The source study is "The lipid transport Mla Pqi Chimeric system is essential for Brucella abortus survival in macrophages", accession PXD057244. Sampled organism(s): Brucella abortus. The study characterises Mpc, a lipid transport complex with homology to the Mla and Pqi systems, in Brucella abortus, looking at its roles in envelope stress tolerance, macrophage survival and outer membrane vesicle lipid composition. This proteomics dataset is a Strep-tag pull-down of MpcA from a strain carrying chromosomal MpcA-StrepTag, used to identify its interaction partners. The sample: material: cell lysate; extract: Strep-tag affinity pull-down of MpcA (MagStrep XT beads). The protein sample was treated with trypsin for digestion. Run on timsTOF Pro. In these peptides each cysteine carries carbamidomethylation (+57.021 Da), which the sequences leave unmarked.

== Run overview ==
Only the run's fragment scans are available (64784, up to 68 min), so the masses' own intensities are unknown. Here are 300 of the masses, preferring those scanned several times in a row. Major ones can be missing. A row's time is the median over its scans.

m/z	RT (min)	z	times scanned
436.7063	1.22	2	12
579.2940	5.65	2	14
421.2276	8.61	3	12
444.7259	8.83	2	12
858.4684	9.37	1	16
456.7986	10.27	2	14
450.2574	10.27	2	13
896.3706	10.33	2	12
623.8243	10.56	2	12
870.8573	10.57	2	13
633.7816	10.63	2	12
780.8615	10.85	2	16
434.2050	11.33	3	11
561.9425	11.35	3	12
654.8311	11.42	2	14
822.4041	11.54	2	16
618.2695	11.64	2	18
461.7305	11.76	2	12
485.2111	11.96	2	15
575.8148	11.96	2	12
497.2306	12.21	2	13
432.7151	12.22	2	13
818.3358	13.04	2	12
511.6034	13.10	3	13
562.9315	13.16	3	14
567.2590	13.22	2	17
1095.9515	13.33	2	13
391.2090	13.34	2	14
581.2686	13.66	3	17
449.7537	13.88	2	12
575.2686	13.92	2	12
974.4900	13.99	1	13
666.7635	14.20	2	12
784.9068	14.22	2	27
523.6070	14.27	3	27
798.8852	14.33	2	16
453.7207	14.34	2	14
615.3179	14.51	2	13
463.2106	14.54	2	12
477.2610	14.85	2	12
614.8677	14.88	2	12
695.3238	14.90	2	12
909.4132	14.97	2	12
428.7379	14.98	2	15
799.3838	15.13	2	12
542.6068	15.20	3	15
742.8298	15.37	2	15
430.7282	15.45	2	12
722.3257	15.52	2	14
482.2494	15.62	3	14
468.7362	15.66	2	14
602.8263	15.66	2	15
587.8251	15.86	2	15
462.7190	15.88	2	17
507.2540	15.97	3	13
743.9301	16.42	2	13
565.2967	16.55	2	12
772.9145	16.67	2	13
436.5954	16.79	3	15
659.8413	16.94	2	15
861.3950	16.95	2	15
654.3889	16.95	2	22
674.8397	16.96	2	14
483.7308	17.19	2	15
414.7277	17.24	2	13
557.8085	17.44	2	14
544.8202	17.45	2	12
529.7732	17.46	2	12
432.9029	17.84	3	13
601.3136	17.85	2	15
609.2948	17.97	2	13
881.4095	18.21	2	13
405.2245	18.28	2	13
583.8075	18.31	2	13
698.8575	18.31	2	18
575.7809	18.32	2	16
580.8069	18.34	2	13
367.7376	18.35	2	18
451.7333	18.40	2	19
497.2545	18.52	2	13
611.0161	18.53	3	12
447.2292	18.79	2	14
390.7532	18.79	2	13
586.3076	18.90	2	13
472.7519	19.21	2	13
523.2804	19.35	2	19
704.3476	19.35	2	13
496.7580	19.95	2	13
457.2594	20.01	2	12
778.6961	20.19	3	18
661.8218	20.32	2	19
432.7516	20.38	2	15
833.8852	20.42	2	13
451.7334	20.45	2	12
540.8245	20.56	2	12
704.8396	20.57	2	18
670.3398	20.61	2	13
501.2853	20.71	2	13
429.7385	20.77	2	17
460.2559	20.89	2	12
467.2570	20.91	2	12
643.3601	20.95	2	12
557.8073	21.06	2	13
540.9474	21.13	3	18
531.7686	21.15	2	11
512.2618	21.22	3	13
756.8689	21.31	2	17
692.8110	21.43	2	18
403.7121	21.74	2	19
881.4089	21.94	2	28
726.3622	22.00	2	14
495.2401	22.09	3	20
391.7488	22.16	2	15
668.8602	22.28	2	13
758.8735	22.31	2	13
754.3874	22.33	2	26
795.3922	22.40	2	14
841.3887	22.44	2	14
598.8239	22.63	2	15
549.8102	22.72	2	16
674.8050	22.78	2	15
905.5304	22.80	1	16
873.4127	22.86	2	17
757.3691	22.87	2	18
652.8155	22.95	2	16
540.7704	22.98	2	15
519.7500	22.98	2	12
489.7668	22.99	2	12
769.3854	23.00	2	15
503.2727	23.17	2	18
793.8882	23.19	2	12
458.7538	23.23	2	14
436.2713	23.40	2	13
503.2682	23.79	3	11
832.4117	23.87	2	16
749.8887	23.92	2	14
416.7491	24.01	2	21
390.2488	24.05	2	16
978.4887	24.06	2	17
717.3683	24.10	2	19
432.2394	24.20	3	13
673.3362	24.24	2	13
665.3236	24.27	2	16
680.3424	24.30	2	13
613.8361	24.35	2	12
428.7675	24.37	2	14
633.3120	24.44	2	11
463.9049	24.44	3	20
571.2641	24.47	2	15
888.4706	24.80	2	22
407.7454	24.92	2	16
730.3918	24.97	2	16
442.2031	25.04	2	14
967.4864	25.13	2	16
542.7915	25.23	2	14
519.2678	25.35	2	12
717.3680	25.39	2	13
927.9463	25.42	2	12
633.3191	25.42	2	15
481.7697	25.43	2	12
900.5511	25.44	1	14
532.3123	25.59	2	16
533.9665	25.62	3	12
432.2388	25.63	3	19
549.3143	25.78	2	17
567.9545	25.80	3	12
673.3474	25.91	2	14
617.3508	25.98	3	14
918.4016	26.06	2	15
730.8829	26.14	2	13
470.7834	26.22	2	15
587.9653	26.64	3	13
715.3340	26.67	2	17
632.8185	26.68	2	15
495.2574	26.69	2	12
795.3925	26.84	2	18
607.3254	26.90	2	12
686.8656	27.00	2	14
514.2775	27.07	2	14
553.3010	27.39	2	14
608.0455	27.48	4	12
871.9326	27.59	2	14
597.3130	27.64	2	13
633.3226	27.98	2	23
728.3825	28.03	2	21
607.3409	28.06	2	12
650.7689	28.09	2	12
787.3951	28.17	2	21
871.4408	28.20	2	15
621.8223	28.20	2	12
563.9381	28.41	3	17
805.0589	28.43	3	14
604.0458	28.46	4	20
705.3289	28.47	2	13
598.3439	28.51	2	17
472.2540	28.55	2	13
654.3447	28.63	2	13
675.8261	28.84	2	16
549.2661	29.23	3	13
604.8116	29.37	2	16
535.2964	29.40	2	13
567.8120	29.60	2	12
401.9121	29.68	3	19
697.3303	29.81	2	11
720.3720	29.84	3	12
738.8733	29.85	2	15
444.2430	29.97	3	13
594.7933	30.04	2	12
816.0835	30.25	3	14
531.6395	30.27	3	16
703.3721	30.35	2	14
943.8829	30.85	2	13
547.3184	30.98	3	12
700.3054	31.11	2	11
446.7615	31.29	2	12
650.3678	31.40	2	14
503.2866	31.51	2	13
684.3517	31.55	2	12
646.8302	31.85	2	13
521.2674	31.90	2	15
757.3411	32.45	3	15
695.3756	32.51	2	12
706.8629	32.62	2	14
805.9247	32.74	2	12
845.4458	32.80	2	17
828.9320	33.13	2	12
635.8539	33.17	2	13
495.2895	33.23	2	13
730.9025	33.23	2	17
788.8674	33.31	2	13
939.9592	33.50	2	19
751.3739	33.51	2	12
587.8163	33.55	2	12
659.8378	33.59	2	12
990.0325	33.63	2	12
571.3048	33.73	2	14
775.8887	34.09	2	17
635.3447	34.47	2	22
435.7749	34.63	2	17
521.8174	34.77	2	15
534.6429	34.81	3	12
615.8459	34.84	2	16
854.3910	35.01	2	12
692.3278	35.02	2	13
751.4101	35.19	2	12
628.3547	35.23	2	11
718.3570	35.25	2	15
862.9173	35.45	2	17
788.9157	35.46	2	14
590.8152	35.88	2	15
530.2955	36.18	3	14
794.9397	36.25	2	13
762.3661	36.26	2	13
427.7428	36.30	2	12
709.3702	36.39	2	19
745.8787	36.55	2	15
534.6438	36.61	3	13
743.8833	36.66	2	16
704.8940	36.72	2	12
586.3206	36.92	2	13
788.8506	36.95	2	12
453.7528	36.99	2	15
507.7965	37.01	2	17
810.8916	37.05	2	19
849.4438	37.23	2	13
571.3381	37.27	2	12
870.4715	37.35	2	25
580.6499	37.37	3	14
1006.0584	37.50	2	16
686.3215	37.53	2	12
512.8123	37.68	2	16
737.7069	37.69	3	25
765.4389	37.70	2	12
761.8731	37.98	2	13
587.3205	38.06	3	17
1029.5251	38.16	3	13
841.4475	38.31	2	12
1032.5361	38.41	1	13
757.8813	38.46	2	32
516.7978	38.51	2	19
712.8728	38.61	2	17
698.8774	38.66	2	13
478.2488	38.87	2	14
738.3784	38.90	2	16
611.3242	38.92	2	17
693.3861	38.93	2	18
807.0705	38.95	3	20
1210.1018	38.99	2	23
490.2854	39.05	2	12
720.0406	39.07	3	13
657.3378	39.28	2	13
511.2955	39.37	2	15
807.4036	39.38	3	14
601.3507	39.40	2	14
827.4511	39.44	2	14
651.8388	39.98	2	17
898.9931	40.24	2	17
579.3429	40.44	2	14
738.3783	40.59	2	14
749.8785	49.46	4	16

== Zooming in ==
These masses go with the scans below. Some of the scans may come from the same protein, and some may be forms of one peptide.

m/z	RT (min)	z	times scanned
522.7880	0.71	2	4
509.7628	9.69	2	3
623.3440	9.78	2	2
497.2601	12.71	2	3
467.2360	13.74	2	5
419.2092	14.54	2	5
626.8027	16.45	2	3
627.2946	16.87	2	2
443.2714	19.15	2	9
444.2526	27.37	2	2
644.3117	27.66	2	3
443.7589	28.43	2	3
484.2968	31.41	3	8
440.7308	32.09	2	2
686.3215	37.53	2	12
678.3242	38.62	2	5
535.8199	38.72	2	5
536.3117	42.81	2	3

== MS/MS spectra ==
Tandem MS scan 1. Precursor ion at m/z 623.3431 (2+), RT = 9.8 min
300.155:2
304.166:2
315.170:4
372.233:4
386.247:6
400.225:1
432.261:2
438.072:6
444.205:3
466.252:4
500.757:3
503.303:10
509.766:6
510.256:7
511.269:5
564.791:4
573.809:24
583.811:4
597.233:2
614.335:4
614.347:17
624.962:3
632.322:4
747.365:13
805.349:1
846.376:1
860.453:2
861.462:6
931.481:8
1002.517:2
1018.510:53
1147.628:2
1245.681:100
Assignments: 1245.681 is parent+; 1018.510 is y9+; 573.809 is y10++; 614.347 is b6+; 747.365 is y6+; 503.303 is y4+; 931.481 is y8+; 386.247 is b4+; 509.766 is y9++; 614.335 is parent-H2O++; 466.252 is y8++; 500.757 is y9-H2O++; 304.166 is y2+; 860.453 is y7+; 432.261 is y3+; 300.155 is internal AID
Possible peptides:
- VKSAIDEAKER [firm]

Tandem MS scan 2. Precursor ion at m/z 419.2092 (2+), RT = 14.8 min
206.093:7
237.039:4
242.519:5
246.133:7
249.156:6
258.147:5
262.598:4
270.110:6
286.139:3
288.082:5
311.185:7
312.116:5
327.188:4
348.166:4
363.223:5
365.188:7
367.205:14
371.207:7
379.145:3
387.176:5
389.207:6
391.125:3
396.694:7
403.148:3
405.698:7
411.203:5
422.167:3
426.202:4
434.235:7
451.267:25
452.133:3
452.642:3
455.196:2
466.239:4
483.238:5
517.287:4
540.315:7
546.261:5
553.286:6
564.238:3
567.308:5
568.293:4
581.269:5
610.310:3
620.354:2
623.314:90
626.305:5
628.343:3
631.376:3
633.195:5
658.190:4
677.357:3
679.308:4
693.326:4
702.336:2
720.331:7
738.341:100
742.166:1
Assignments: 738.341 is y6+; 623.314 is y5+; 451.267 is y3+; 434.235 is y3-NH3+; 720.331 is y6-H2O+; 288.082 is internal DGD; 286.139 is internal GDI
Possible peptides:
- VDGDIYR [good]

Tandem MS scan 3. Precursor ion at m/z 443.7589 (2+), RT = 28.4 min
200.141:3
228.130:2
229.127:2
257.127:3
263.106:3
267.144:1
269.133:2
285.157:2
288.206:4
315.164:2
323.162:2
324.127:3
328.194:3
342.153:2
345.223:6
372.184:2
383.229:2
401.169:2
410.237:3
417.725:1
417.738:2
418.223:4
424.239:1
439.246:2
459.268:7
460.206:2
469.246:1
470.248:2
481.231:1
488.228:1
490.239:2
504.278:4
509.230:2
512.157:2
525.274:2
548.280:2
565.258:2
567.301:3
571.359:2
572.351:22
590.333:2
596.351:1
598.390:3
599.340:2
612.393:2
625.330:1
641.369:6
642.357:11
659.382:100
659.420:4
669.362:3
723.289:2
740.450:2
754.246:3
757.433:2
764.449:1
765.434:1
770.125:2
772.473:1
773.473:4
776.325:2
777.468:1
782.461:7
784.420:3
Assignments: 659.382 is y6+; 572.351 is y5+; 642.357 is y6-NH3+; 459.268 is y4+; 345.223 is y3+; 641.369 is y6-H2O+; 288.206 is y2+; 410.237 is b4-H2O+; 328.194 is y3-NH3+; 200.141 is a2+; 285.157 is internal LNG; 228.130 is b2+; 525.274 is b5-NH3+; 315.164 is b3+; 772.473 is y7+
Possible peptides:
- NISLNGLR [firm]

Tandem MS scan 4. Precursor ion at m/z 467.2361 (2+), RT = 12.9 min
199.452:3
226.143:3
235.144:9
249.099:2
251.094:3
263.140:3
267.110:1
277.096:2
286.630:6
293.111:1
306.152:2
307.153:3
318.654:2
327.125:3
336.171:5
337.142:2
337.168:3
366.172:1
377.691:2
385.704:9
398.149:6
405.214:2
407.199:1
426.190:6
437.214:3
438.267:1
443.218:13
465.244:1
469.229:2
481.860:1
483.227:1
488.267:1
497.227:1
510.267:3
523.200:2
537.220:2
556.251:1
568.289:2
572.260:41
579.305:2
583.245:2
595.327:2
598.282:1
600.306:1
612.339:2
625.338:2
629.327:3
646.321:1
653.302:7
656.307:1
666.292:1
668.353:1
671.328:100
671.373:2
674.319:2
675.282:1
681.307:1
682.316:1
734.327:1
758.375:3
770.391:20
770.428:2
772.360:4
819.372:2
Assignments: 671.328 is y5+; 572.260 is y4+; 770.391 is y6+; 443.218 is y3+; 385.704 is y6++; 235.144 is a2+; 426.190 is y3-NH3+; 398.149 is internal EHM; 286.630 is y4++; 336.171 is y5++; 263.140 is b2+; 249.099 is internal EH-H2O; 267.110 is internal EH; 465.244 is internal VVEH
Possible peptides:
- YVVEHMR [firm]

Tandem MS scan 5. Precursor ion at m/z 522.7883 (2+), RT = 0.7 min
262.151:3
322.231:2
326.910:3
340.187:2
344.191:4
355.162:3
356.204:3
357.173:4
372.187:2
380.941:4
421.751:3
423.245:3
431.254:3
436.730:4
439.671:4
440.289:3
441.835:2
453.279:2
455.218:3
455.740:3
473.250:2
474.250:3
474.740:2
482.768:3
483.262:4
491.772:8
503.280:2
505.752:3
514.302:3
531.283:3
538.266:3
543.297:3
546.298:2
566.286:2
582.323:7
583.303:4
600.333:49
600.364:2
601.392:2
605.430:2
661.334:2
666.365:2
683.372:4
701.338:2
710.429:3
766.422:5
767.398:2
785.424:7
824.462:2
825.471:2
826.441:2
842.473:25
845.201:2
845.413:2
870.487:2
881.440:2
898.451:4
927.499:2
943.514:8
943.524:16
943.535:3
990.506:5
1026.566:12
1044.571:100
Assignments: 1044.571 is parent+; 600.333 is y5+; 842.473 is y8+; 943.524 is y9+; 582.323 is y5-H2O+; 766.422 is b8-H2O+; 583.303 is y5-NH3+; 344.191 is internal TGGK; 898.451 is b9+; 357.173 is internal LEN; 356.204 is y6-NH3++; 710.429 is y6-H2O+; 881.440 is b9-NH3+; 372.187 is y3-H2O+; 767.398 is b8-NH3+; 503.280 is y4+; 340.187 is internal PLE; 824.462 is y8-H2O+; 825.471 is y8-H2O+ M+1
Possible peptides:
- TTGGKPLENK [firm]

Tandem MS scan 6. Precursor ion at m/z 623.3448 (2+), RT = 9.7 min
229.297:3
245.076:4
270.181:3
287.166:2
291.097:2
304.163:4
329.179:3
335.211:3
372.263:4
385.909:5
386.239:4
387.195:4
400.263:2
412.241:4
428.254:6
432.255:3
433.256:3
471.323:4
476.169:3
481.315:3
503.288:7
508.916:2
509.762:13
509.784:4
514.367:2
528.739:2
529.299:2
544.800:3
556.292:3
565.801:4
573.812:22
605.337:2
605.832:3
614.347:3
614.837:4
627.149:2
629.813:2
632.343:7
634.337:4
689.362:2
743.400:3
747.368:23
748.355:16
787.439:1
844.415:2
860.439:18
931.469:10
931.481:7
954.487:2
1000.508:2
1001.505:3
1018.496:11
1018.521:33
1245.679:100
The same precursor as scan 1 and at about the same time. Shared peaks include that scan's y2+, y3+, y6+, y7+, y8+, y9+, y9++ and y10++.
Assignments: 1245.679 is parent+; 1018.521 is y9+; 747.368 is y6+; 573.812 is y10++; 860.439 is y7+; 509.762 is y9++; 632.343 is y5+; 931.481 is y8+; 503.288 is y4+; 245.076 is internal DE; 386.239 is b4+; 614.837 is parent-NH3++; 304.163 is y2+; 481.315 is b5-H2O+; 614.347 is b6+; 743.400 is b7+; 432.255 is y3+; 1001.505 is y9-NH3+; 1000.508 is y9-H2O+
Possible peptides:
- VKSAIDEAKER [firm]

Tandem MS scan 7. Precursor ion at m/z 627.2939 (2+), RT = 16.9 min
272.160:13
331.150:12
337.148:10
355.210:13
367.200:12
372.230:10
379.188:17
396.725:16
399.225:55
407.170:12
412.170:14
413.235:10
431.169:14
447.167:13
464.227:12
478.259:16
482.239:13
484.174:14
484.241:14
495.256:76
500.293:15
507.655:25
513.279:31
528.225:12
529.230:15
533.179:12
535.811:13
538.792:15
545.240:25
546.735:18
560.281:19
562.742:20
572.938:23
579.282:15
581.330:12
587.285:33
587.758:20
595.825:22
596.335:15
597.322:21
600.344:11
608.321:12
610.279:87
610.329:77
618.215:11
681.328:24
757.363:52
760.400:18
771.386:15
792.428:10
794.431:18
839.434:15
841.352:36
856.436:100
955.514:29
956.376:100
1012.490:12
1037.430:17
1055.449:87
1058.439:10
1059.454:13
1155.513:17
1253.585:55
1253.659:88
Assignments: 956.376 is y9+; 610.279 is y6+; 1055.449 is y10+; 495.256 is y5+; 1253.585 is parent+; 841.352 is y8+; 681.328 is y7+; 1037.430 is y10-H2O+; 528.225 is y10++; 367.200 is y3+; 413.235 is b4+
Possible peptides:
- VVVDCAN(+0.98)GAGYK [firm]

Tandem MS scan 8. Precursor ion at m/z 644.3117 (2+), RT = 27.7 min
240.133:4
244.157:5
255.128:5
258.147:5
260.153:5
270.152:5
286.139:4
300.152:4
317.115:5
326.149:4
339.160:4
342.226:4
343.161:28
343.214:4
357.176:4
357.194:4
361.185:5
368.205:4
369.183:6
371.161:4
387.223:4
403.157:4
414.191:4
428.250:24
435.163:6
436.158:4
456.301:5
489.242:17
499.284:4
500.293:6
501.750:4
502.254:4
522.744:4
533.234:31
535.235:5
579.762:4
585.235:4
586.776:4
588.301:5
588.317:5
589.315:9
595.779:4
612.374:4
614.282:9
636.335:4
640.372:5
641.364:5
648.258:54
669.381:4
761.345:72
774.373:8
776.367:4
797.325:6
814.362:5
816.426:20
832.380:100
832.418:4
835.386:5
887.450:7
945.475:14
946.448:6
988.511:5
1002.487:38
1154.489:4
Assignments: 832.380 is y8+; 761.345 is y7+; 648.258 is y6+; 1002.487 is y10+; 533.234 is y5+; 343.161 is b4+; 945.475 is y9+; 814.362 is y8-H2O+; 258.147 is a3+; 361.185 is y3+; 640.372 is b7+; 357.176 is internal ALDG; 502.254 is y10++ M+1; 612.374 is a7+; 286.139 is b3+; 501.750 is y10++
Possible peptides:
- ADVGIALDGDADR [firm]

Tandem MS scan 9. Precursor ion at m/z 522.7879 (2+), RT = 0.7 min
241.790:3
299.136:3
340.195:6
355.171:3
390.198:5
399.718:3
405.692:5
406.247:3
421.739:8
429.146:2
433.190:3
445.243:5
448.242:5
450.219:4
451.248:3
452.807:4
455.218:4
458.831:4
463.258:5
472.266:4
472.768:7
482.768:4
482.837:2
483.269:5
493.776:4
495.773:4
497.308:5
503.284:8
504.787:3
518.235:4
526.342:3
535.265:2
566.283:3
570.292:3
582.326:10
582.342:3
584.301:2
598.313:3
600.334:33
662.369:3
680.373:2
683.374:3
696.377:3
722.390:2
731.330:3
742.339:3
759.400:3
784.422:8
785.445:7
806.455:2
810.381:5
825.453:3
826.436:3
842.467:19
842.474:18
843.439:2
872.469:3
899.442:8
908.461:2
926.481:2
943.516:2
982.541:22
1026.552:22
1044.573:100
Same precursor as scan 5 and at about the same time. The peaks in common include that scan's y4+, y5+, y8+ and y9+.
Assignments: 1044.573 is parent+; 600.334 is y5+; 842.474 is y8+; 582.326 is y5-H2O+; 784.422 is b8+; 503.284 is y4+; 421.739 is y8++; 785.445 is y7+; 463.258 is y9-H2O++; 390.198 is y3+; 445.243 is b5+; 472.266 is y9++; 825.453 is y8-NH3+; 299.136 is b4-H2O+; 926.481 is y9-NH3+; 943.516 is y9+
Possible peptides:
- TTGGKPLENK [firm]

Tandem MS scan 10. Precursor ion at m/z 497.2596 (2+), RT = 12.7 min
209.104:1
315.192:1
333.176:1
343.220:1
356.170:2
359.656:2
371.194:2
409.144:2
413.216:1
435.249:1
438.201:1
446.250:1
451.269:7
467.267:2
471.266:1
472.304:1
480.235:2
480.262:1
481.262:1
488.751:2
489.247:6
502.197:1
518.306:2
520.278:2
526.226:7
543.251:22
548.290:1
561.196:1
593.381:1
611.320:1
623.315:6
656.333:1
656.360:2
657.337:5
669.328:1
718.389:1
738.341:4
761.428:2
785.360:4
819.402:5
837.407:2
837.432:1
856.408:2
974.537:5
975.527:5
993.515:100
Against scan 2, this peptide measures about 156.10 Da heavier. Shared peaks include that scan's y3+, y5+ and y6+.
Assignments: 993.515 is parent+; 543.251 is b5+; 526.226 is b5-NH3+; 451.269 is y3+; 623.315 is y5+; 819.402 is b7+; 738.341 is y6+; 837.407 is y7+; 488.751 is parent-NH3++; 548.290 is y4-H2O+; 656.333 is b6+
Possible peptides:
- RVDGDIYR [firm]

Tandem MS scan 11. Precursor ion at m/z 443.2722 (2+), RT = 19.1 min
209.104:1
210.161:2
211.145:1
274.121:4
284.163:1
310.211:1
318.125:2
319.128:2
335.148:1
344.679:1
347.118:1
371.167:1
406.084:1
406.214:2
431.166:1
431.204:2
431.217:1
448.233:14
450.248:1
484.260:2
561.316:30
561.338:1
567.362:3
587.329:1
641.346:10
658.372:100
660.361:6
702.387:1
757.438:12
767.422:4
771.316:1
Assignments: 658.372 is y5+; 561.316 is y4+; 448.233 is y3+; 757.438 is y6+; 641.346 is y5-NH3+; 274.121 is internal IC; 431.204 is y3-NH3+; 210.161 is b2-H2O+; 318.125 is y2-NH3+; 484.260 is internal PLIC; 335.148 is y2+; 310.211 is internal VPL; 211.145 is b2-NH3+
Possible peptides:
- KVPLICR [firm]

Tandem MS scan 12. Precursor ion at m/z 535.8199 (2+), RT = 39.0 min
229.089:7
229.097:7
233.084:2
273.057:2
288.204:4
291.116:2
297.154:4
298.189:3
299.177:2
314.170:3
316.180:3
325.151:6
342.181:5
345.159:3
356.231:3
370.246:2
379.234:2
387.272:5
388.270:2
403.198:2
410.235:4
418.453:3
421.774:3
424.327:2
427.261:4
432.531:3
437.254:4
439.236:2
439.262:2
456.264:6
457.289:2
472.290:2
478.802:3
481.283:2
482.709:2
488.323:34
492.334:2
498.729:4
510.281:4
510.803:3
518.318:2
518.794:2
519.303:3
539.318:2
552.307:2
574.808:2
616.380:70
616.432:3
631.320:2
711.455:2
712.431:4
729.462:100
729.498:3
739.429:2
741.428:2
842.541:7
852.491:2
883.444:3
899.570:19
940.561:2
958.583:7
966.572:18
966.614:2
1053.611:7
Assignments: 729.462 is y6+; 616.380 is y5+; 488.323 is y4+; 899.570 is y8+; 842.541 is y7+; 229.097 is b3+; 325.151 is b4-NH3+; 387.272 is y3+; 342.181 is b4+; 712.431 is y6-NH3+; 288.204 is y2+; 437.254 is b5-H2O+; 356.231 is y6-H2O++; 421.774 is y7++; 478.802 is y9++; 370.246 is y3-NH3+; 711.455 is y6-H2O+
Possible peptides:
- NGGILQTVLR [firm]

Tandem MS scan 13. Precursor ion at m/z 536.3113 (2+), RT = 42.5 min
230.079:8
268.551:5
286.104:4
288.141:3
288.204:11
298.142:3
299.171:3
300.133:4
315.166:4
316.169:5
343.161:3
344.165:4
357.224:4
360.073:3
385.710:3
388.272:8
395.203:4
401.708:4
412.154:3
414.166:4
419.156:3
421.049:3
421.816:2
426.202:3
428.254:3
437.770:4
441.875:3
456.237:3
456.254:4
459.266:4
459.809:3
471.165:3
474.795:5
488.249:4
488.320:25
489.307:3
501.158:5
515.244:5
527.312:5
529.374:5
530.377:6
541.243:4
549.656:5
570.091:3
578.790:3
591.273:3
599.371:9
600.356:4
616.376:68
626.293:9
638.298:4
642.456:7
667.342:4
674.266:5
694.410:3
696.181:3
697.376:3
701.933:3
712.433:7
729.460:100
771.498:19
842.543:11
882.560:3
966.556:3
Against scan 12, the neutral mass is about 0.98 Da heavier. Shared peaks include that scan's y2+, y4+, y5+, y6+ and y7+. Shifted by that mass: that scan's b3+ to 230.079, b4+ to 343.161.
Assignments: 729.460 is y6+; 616.376 is y5+; 488.320 is y4+; 842.543 is y7+; 288.204 is y2+; 230.079 is b3+; 712.433 is y6-NH3+; 527.312 is parent-H2O++; 315.166 is a4+; 456.254 is b5+; 667.342 is b7-H2O+; 343.161 is b4+; 428.254 is a5+
Possible peptides:
- N(+0.98)GGILQTVLR [good]

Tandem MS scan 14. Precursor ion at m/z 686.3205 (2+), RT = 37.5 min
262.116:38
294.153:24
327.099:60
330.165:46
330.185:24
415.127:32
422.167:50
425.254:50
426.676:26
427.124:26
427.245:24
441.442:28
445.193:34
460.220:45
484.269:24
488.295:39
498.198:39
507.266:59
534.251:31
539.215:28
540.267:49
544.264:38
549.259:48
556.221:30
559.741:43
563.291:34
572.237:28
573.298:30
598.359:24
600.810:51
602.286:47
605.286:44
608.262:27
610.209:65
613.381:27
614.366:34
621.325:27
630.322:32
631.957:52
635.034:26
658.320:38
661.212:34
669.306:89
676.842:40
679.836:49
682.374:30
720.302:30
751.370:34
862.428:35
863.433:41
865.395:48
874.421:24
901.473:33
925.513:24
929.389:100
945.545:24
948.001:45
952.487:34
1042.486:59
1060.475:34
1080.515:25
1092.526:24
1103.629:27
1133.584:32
Assignments: 929.389 is y7+; 669.306 is b6-H2O+; 540.267 is b5-H2O+; 865.395 is y7-CH4SO+; 330.165 is b3+; 1060.475 is b9-H2O+; 572.237 is y4+; 621.325 is y5-CH4SO+
Possible peptides:
- IDTLDELDYM(+15.99)K [good]

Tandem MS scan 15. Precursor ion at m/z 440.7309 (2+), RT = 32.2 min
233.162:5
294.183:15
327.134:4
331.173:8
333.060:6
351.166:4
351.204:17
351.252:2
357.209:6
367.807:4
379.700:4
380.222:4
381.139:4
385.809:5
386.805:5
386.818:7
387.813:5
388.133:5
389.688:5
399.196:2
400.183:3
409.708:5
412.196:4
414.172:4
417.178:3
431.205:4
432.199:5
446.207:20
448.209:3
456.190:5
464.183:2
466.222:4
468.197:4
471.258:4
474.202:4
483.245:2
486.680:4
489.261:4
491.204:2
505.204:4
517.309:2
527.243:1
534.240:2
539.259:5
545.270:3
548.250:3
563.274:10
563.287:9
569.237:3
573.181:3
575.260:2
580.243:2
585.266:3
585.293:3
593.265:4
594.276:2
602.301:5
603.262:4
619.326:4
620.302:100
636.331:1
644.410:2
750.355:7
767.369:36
Assignments: 620.302 is y6+; 767.369 is y7+; 351.204 is y3+; 294.183 is y2+; 563.287 is y5+; 750.355 is y7-NH3+; 602.301 is y6-H2O+; 233.162 is a2+; 466.222 is y4+; 417.178 is internal FGPD; 545.270 is y5-H2O+
Possible peptides:
- LFGPDGFK [firm]

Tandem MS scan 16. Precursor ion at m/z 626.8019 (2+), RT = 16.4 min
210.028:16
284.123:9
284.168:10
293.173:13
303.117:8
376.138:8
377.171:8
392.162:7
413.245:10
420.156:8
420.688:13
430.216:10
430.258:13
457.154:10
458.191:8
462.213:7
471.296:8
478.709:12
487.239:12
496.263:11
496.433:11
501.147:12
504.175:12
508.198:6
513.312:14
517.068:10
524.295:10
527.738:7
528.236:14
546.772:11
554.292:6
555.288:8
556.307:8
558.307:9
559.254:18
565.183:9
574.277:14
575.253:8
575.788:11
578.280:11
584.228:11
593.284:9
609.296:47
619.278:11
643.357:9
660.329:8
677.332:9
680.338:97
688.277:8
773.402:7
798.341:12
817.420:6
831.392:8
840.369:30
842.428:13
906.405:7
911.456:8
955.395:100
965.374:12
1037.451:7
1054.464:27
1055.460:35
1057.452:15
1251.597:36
Against scan 7, this peptide measures about 0.98 Da lighter. Recurring here: scan 7's b4+. Shifted by that mass: scan 7's y6+ to 609.296, y7+ to 680.338, y8+ to 840.369, y9+ to 955.395, y10+ to 1054.464.
Assignments: 955.395 is y9+; 680.338 is y7+; 609.296 is y6+; 1055.460 is y10+ M+1; 840.369 is y8+; 1054.464 is y10+; 420.688 is y8++; 798.341 is b8-NH3+; 413.245 is b4+; 527.738 is y10++
Possible peptides:
- VVVDCANGAGYK [good]

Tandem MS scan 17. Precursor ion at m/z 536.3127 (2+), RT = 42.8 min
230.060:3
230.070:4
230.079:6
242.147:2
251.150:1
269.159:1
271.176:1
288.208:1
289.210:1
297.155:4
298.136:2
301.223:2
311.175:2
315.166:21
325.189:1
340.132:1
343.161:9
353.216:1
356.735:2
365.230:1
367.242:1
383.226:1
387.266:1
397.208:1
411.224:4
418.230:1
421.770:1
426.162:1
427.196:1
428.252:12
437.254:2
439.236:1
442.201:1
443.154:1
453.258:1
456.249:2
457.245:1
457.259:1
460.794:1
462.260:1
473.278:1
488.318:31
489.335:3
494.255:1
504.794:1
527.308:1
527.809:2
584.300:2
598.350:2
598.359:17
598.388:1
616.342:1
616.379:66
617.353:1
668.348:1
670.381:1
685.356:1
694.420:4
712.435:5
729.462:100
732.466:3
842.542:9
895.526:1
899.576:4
Same precursor as scan 13 and at about the same time. Recurring here: scan 13's b3+, b4+, b5+, y2+, y4+, y5+, y6+ and y7+.
Assignments: 729.462 is y6+; 616.379 is y5+; 488.318 is y4+; 315.166 is a4+; 598.359 is y5-H2O+; 428.252 is a5+; 343.161 is b4+; 842.542 is y7+; 230.079 is b3+; 712.435 is y6-NH3+; 899.576 is y8+; 584.300 is b6+; 456.249 is b5+; 421.770 is y7++; 271.176 is y2-NH3+; 365.230 is y6++; 685.356 is b7+; 387.266 is y3+; 527.308 is parent-H2O++; 288.208 is y2+
Possible peptides:
- N(+0.98)GGILQTVLR [firm]

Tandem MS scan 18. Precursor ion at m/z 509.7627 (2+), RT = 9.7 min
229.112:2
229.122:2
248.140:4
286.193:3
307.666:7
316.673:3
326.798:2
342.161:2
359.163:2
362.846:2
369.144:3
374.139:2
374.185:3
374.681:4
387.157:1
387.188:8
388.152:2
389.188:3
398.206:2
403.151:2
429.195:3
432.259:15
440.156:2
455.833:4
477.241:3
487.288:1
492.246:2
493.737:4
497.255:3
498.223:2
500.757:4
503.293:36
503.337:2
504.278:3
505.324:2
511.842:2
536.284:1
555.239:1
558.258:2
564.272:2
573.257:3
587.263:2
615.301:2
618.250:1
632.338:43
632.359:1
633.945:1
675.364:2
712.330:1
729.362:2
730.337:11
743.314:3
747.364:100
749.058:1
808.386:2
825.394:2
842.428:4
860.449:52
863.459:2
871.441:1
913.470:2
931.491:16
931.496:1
Relative to scan 1, the neutral mass is about 227.16 Da lighter. Shared peaks include that scan's y3+, y4+, y6+, y7+ and y8+. Shifted by that mass: that scan's b6+ to 387.188 (b4+ here).
Assignments: 747.364 is y6+; 860.449 is y7+; 632.338 is y5+; 503.293 is y4+; 931.491 is y8+; 432.259 is y3+; 730.337 is y6-NH3+; 387.188 is b4+; 307.666 is y5-H2O++; 500.757 is parent-H2O++; 842.428 is y7-H2O+; 316.673 is y5++; 374.185 is y6++; 587.263 is b6+; 615.301 is y5-NH3+; 729.362 is y6-H2O+; 913.470 is y8-H2O+; 498.223 is b5-H2O+
Possible peptides:
- SAIDEAKER [firm]

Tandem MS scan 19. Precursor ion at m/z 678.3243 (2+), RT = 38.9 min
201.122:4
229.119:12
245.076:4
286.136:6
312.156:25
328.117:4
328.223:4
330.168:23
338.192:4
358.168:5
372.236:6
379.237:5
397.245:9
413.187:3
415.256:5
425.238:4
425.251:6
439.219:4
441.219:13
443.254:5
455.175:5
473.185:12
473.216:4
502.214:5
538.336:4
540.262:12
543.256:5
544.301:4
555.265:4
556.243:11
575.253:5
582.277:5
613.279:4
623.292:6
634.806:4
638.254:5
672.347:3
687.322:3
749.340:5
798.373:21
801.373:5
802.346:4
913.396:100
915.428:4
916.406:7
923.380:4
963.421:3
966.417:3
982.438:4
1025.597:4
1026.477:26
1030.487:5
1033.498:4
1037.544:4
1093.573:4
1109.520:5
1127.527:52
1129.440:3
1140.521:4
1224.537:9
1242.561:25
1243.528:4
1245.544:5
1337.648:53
Compared with scan 14, the neutral mass is about 15.99 Da lighter. Shared peaks include scan 14's b3+. Shifted by that mass: scan 14's y4+ to 556.243, y7+ to 913.396.
Assignments: 913.396 is y7+; 1127.527 is y9+; 1026.477 is y8+; 1242.561 is y10+; 312.156 is b3-H2O+; 330.168 is b3+; 798.373 is y6+; 441.219 is y3+; 540.262 is b5-H2O+; 229.119 is b2+; 556.243 is y4+; 1224.537 is y10-H2O+; 415.256 is a4+; 1109.520 is y9-H2O+; 443.254 is b4+; 245.076 is internal DE; 613.279 is y10-NH3++; 201.122 is a2+; 555.265 is y9-H2O++; 915.428 is b8+; 425.238 is b4-H2O+; 687.322 is b6+
Possible peptides:
- IDTLDELDYMK [firm]

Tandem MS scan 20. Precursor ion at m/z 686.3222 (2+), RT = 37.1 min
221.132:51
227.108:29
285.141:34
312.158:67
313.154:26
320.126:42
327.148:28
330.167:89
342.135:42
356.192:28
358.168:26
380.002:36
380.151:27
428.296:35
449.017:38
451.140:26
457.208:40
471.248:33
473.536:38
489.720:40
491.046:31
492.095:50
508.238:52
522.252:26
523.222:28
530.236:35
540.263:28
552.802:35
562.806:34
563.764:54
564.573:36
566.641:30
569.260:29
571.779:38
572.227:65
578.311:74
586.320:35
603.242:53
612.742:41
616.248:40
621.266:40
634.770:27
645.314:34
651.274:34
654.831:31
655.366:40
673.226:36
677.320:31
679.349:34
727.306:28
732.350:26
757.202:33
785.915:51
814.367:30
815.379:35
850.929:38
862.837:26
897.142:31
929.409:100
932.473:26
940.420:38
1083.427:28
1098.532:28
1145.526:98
The same precursor as scan 14 and at about the same time. Shared peaks include scan 14's b3+, y4+ and y7+.
Assignments: 929.409 is y7+; 330.167 is b3+; 312.158 is b3-H2O+; 572.227 is y4+; 508.238 is y4-CH4SO+; 457.208 is y3+; 621.266 is y10-NH3++; 677.320 is parent-H2O++; 814.367 is y6+; 540.263 is b5-H2O+
Possible peptides:
- IDTLDELDYM(+15.99)K [firm]

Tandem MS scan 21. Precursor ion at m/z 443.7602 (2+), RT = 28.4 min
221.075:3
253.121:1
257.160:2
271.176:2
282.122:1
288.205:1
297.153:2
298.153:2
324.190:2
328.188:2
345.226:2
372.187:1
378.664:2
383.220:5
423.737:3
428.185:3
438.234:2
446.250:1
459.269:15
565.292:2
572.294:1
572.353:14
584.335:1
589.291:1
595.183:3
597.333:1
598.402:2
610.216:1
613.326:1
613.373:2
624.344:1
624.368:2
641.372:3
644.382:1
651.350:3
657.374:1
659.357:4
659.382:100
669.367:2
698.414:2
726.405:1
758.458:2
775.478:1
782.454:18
The same precursor as scan 3 and at about the same time. Shared peaks include that scan's y2+, y3+, y4+, y5+ and y6+.
Assignments: 659.382 is y6+; 459.269 is y4+; 572.353 is y5+; 641.372 is y6-H2O+; 271.176 is y2-NH3+; 297.153 is b3-H2O+; 345.226 is y3+; 372.187 is internal SLNG; 288.205 is y2+
Possible peptides:
- NISLNGLR [firm]

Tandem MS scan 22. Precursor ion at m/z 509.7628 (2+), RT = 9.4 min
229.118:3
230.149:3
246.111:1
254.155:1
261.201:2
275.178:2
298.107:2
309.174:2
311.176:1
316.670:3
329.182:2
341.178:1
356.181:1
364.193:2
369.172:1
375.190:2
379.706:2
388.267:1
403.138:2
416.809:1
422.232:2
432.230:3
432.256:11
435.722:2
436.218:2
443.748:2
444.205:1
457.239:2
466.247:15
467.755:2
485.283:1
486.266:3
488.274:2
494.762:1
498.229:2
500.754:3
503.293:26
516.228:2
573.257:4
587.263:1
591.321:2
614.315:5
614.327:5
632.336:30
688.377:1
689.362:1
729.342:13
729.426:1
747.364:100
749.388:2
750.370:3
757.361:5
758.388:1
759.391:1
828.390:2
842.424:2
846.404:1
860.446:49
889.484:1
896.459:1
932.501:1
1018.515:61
The same precursor as scan 18 and at about the same time. Recurring here: that scan's b6+, y3+, y4+, y5+, y5++, y6+ and y7+.
Assignments: 747.364 is y6+; 1018.515 is parent+; 860.446 is y7+; 632.336 is y5+; 503.293 is y4+; 466.247 is y8++; 432.256 is y3+; 614.327 is y5-H2O+; 500.754 is parent-H2O++; 229.118 is internal ID; 316.670 is y5++; 486.266 is y4-NH3+; 457.239 is y8-H2O++; 516.228 is b5+; 329.182 is internal EAK; 369.172 is b4-H2O+; 485.283 is y4-H2O+; 587.263 is b6+; 444.205 is internal DEAK
Possible peptides:
- SAIDEAKER [firm]

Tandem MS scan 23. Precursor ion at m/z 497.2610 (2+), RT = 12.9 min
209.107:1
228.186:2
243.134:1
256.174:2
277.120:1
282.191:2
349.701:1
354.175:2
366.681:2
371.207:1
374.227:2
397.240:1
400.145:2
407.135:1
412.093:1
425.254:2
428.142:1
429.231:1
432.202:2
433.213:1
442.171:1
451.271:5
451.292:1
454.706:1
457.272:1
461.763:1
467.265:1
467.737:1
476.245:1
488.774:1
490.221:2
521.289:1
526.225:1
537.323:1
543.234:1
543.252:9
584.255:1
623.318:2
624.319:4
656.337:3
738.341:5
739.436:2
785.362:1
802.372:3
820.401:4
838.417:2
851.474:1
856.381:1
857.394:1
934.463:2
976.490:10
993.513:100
Same precursor as scan 10 and at about the same time. The peaks in common include scan 10's b5+, b6+, y3+, y5+ and y6+.
Assignments: 993.513 is parent+; 543.252 is b5+; 451.271 is y3+; 738.341 is y6+; 802.372 is b7-NH3+; 656.337 is b6+; 623.318 is y5+; 256.174 is b2+; 228.186 is a2+; 354.175 is b3-NH3+; 371.207 is b3+; 526.225 is b5-NH3+
Possible peptides:
- RVDGDIYR [firm]

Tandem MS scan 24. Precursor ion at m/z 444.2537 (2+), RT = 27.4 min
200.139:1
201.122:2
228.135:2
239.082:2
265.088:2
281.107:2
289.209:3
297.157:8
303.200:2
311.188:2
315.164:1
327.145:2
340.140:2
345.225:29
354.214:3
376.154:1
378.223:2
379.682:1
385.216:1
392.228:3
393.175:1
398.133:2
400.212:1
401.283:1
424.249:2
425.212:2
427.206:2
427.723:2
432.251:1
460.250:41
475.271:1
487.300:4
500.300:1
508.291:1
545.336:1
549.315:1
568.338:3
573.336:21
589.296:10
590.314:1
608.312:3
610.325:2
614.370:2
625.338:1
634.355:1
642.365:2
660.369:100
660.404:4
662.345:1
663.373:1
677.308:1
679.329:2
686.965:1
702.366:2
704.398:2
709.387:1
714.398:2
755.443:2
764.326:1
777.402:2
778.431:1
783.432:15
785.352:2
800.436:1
Against scan 21, the neutral mass is about 0.99 Da heavier. Shared peaks include scan 21's y3+. Moved by the same mass: that scan's y4+ to 460.250, y5+ to 573.336, y6+ to 660.369.
Assignments: 660.369 is y6+; 460.250 is y4+; 345.225 is y3+; 573.336 is y5+; 297.157 is b3-H2O+; 378.223 is y7-H2O++; 228.135 is b2+; 642.365 is y6-H2O+; 201.122 is internal IS; 755.443 is y7-H2O+; 200.139 is a2+; 315.164 is b3+
Possible peptides:
- NISLN(+0.98)GLR [good]

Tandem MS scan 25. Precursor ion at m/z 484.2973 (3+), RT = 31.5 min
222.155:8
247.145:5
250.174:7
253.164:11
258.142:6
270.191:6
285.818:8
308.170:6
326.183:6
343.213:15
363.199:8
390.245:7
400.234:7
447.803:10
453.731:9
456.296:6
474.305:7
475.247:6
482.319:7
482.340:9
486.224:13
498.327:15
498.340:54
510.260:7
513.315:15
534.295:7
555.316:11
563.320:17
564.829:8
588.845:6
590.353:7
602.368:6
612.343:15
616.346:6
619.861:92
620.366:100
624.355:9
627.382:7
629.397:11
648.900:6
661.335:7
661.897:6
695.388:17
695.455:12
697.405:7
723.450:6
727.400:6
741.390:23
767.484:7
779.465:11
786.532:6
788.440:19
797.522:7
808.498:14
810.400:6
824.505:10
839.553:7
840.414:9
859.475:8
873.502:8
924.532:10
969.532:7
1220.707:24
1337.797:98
Assignments: 620.366 is y11++ M+1; 1337.797 is y12+; 619.861 is y11++; 498.340 is y4+; 1220.707 is y11-H2O+; 563.320 is y10++; 695.455 is a7+; 824.505 is b8+; 482.340 is b4+; 627.382 is y5+; 969.532 is y9+; 270.191 is y2-H2O+; 723.450 is b7+
Possible peptides:
- LVIRPSGTEPLIR [firm]

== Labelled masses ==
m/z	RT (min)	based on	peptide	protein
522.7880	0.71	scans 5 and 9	TTGGKPLENK	glmM
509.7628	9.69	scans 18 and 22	SAIDEAKER	glmM
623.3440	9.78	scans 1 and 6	VKSAIDEAKER	glmM
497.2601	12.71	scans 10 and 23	RVDGDIYR	glmM
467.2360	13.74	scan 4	YVVEHMR	glmM
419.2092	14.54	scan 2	VDGDIYR	glmM
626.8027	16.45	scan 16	VVVDCANGAGYK	glmM
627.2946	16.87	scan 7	VVVDCAN(+0.98)GAGYK	glmM
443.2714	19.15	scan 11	KVPLICR	acnA
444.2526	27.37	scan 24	NISLN(+0.98)GLR	glmM
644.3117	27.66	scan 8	ADVGIALDGDADR	glmM
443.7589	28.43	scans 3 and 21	NISLNGLR	glmM
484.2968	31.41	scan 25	LVIRPSGTEPLIR	glmM
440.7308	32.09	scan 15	LFGPDGFK	glmM
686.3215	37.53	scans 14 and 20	IDTLDELDYM(+15.99)K	acnA
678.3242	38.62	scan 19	IDTLDELDYMK	acnA
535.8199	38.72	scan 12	NGGILQTVLR	acnA
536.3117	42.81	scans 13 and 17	N(+0.98)GGILQTVLR	acnA

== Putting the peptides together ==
- Scans 1, 2, 3, 4, 5, 6, 7, 8, 9, 10, 15, 16, 18, 21, 22, 23, 24 and 25: 11 peptides of Phosphoglucosamine mutase (glmM, Q57BJ0). These scans cover residues 113-120, 152-159, 171-190, 236-248, 313-319, 381-390, 392-402 and 409-421 of its 451 residues.
- Scans 11, 12, 13, 14, 17, 19 and 20: 3 peptides of Aconitate hydratase (acnA, Q57FS8). These scans cover residues 864-891 of its 895 residues.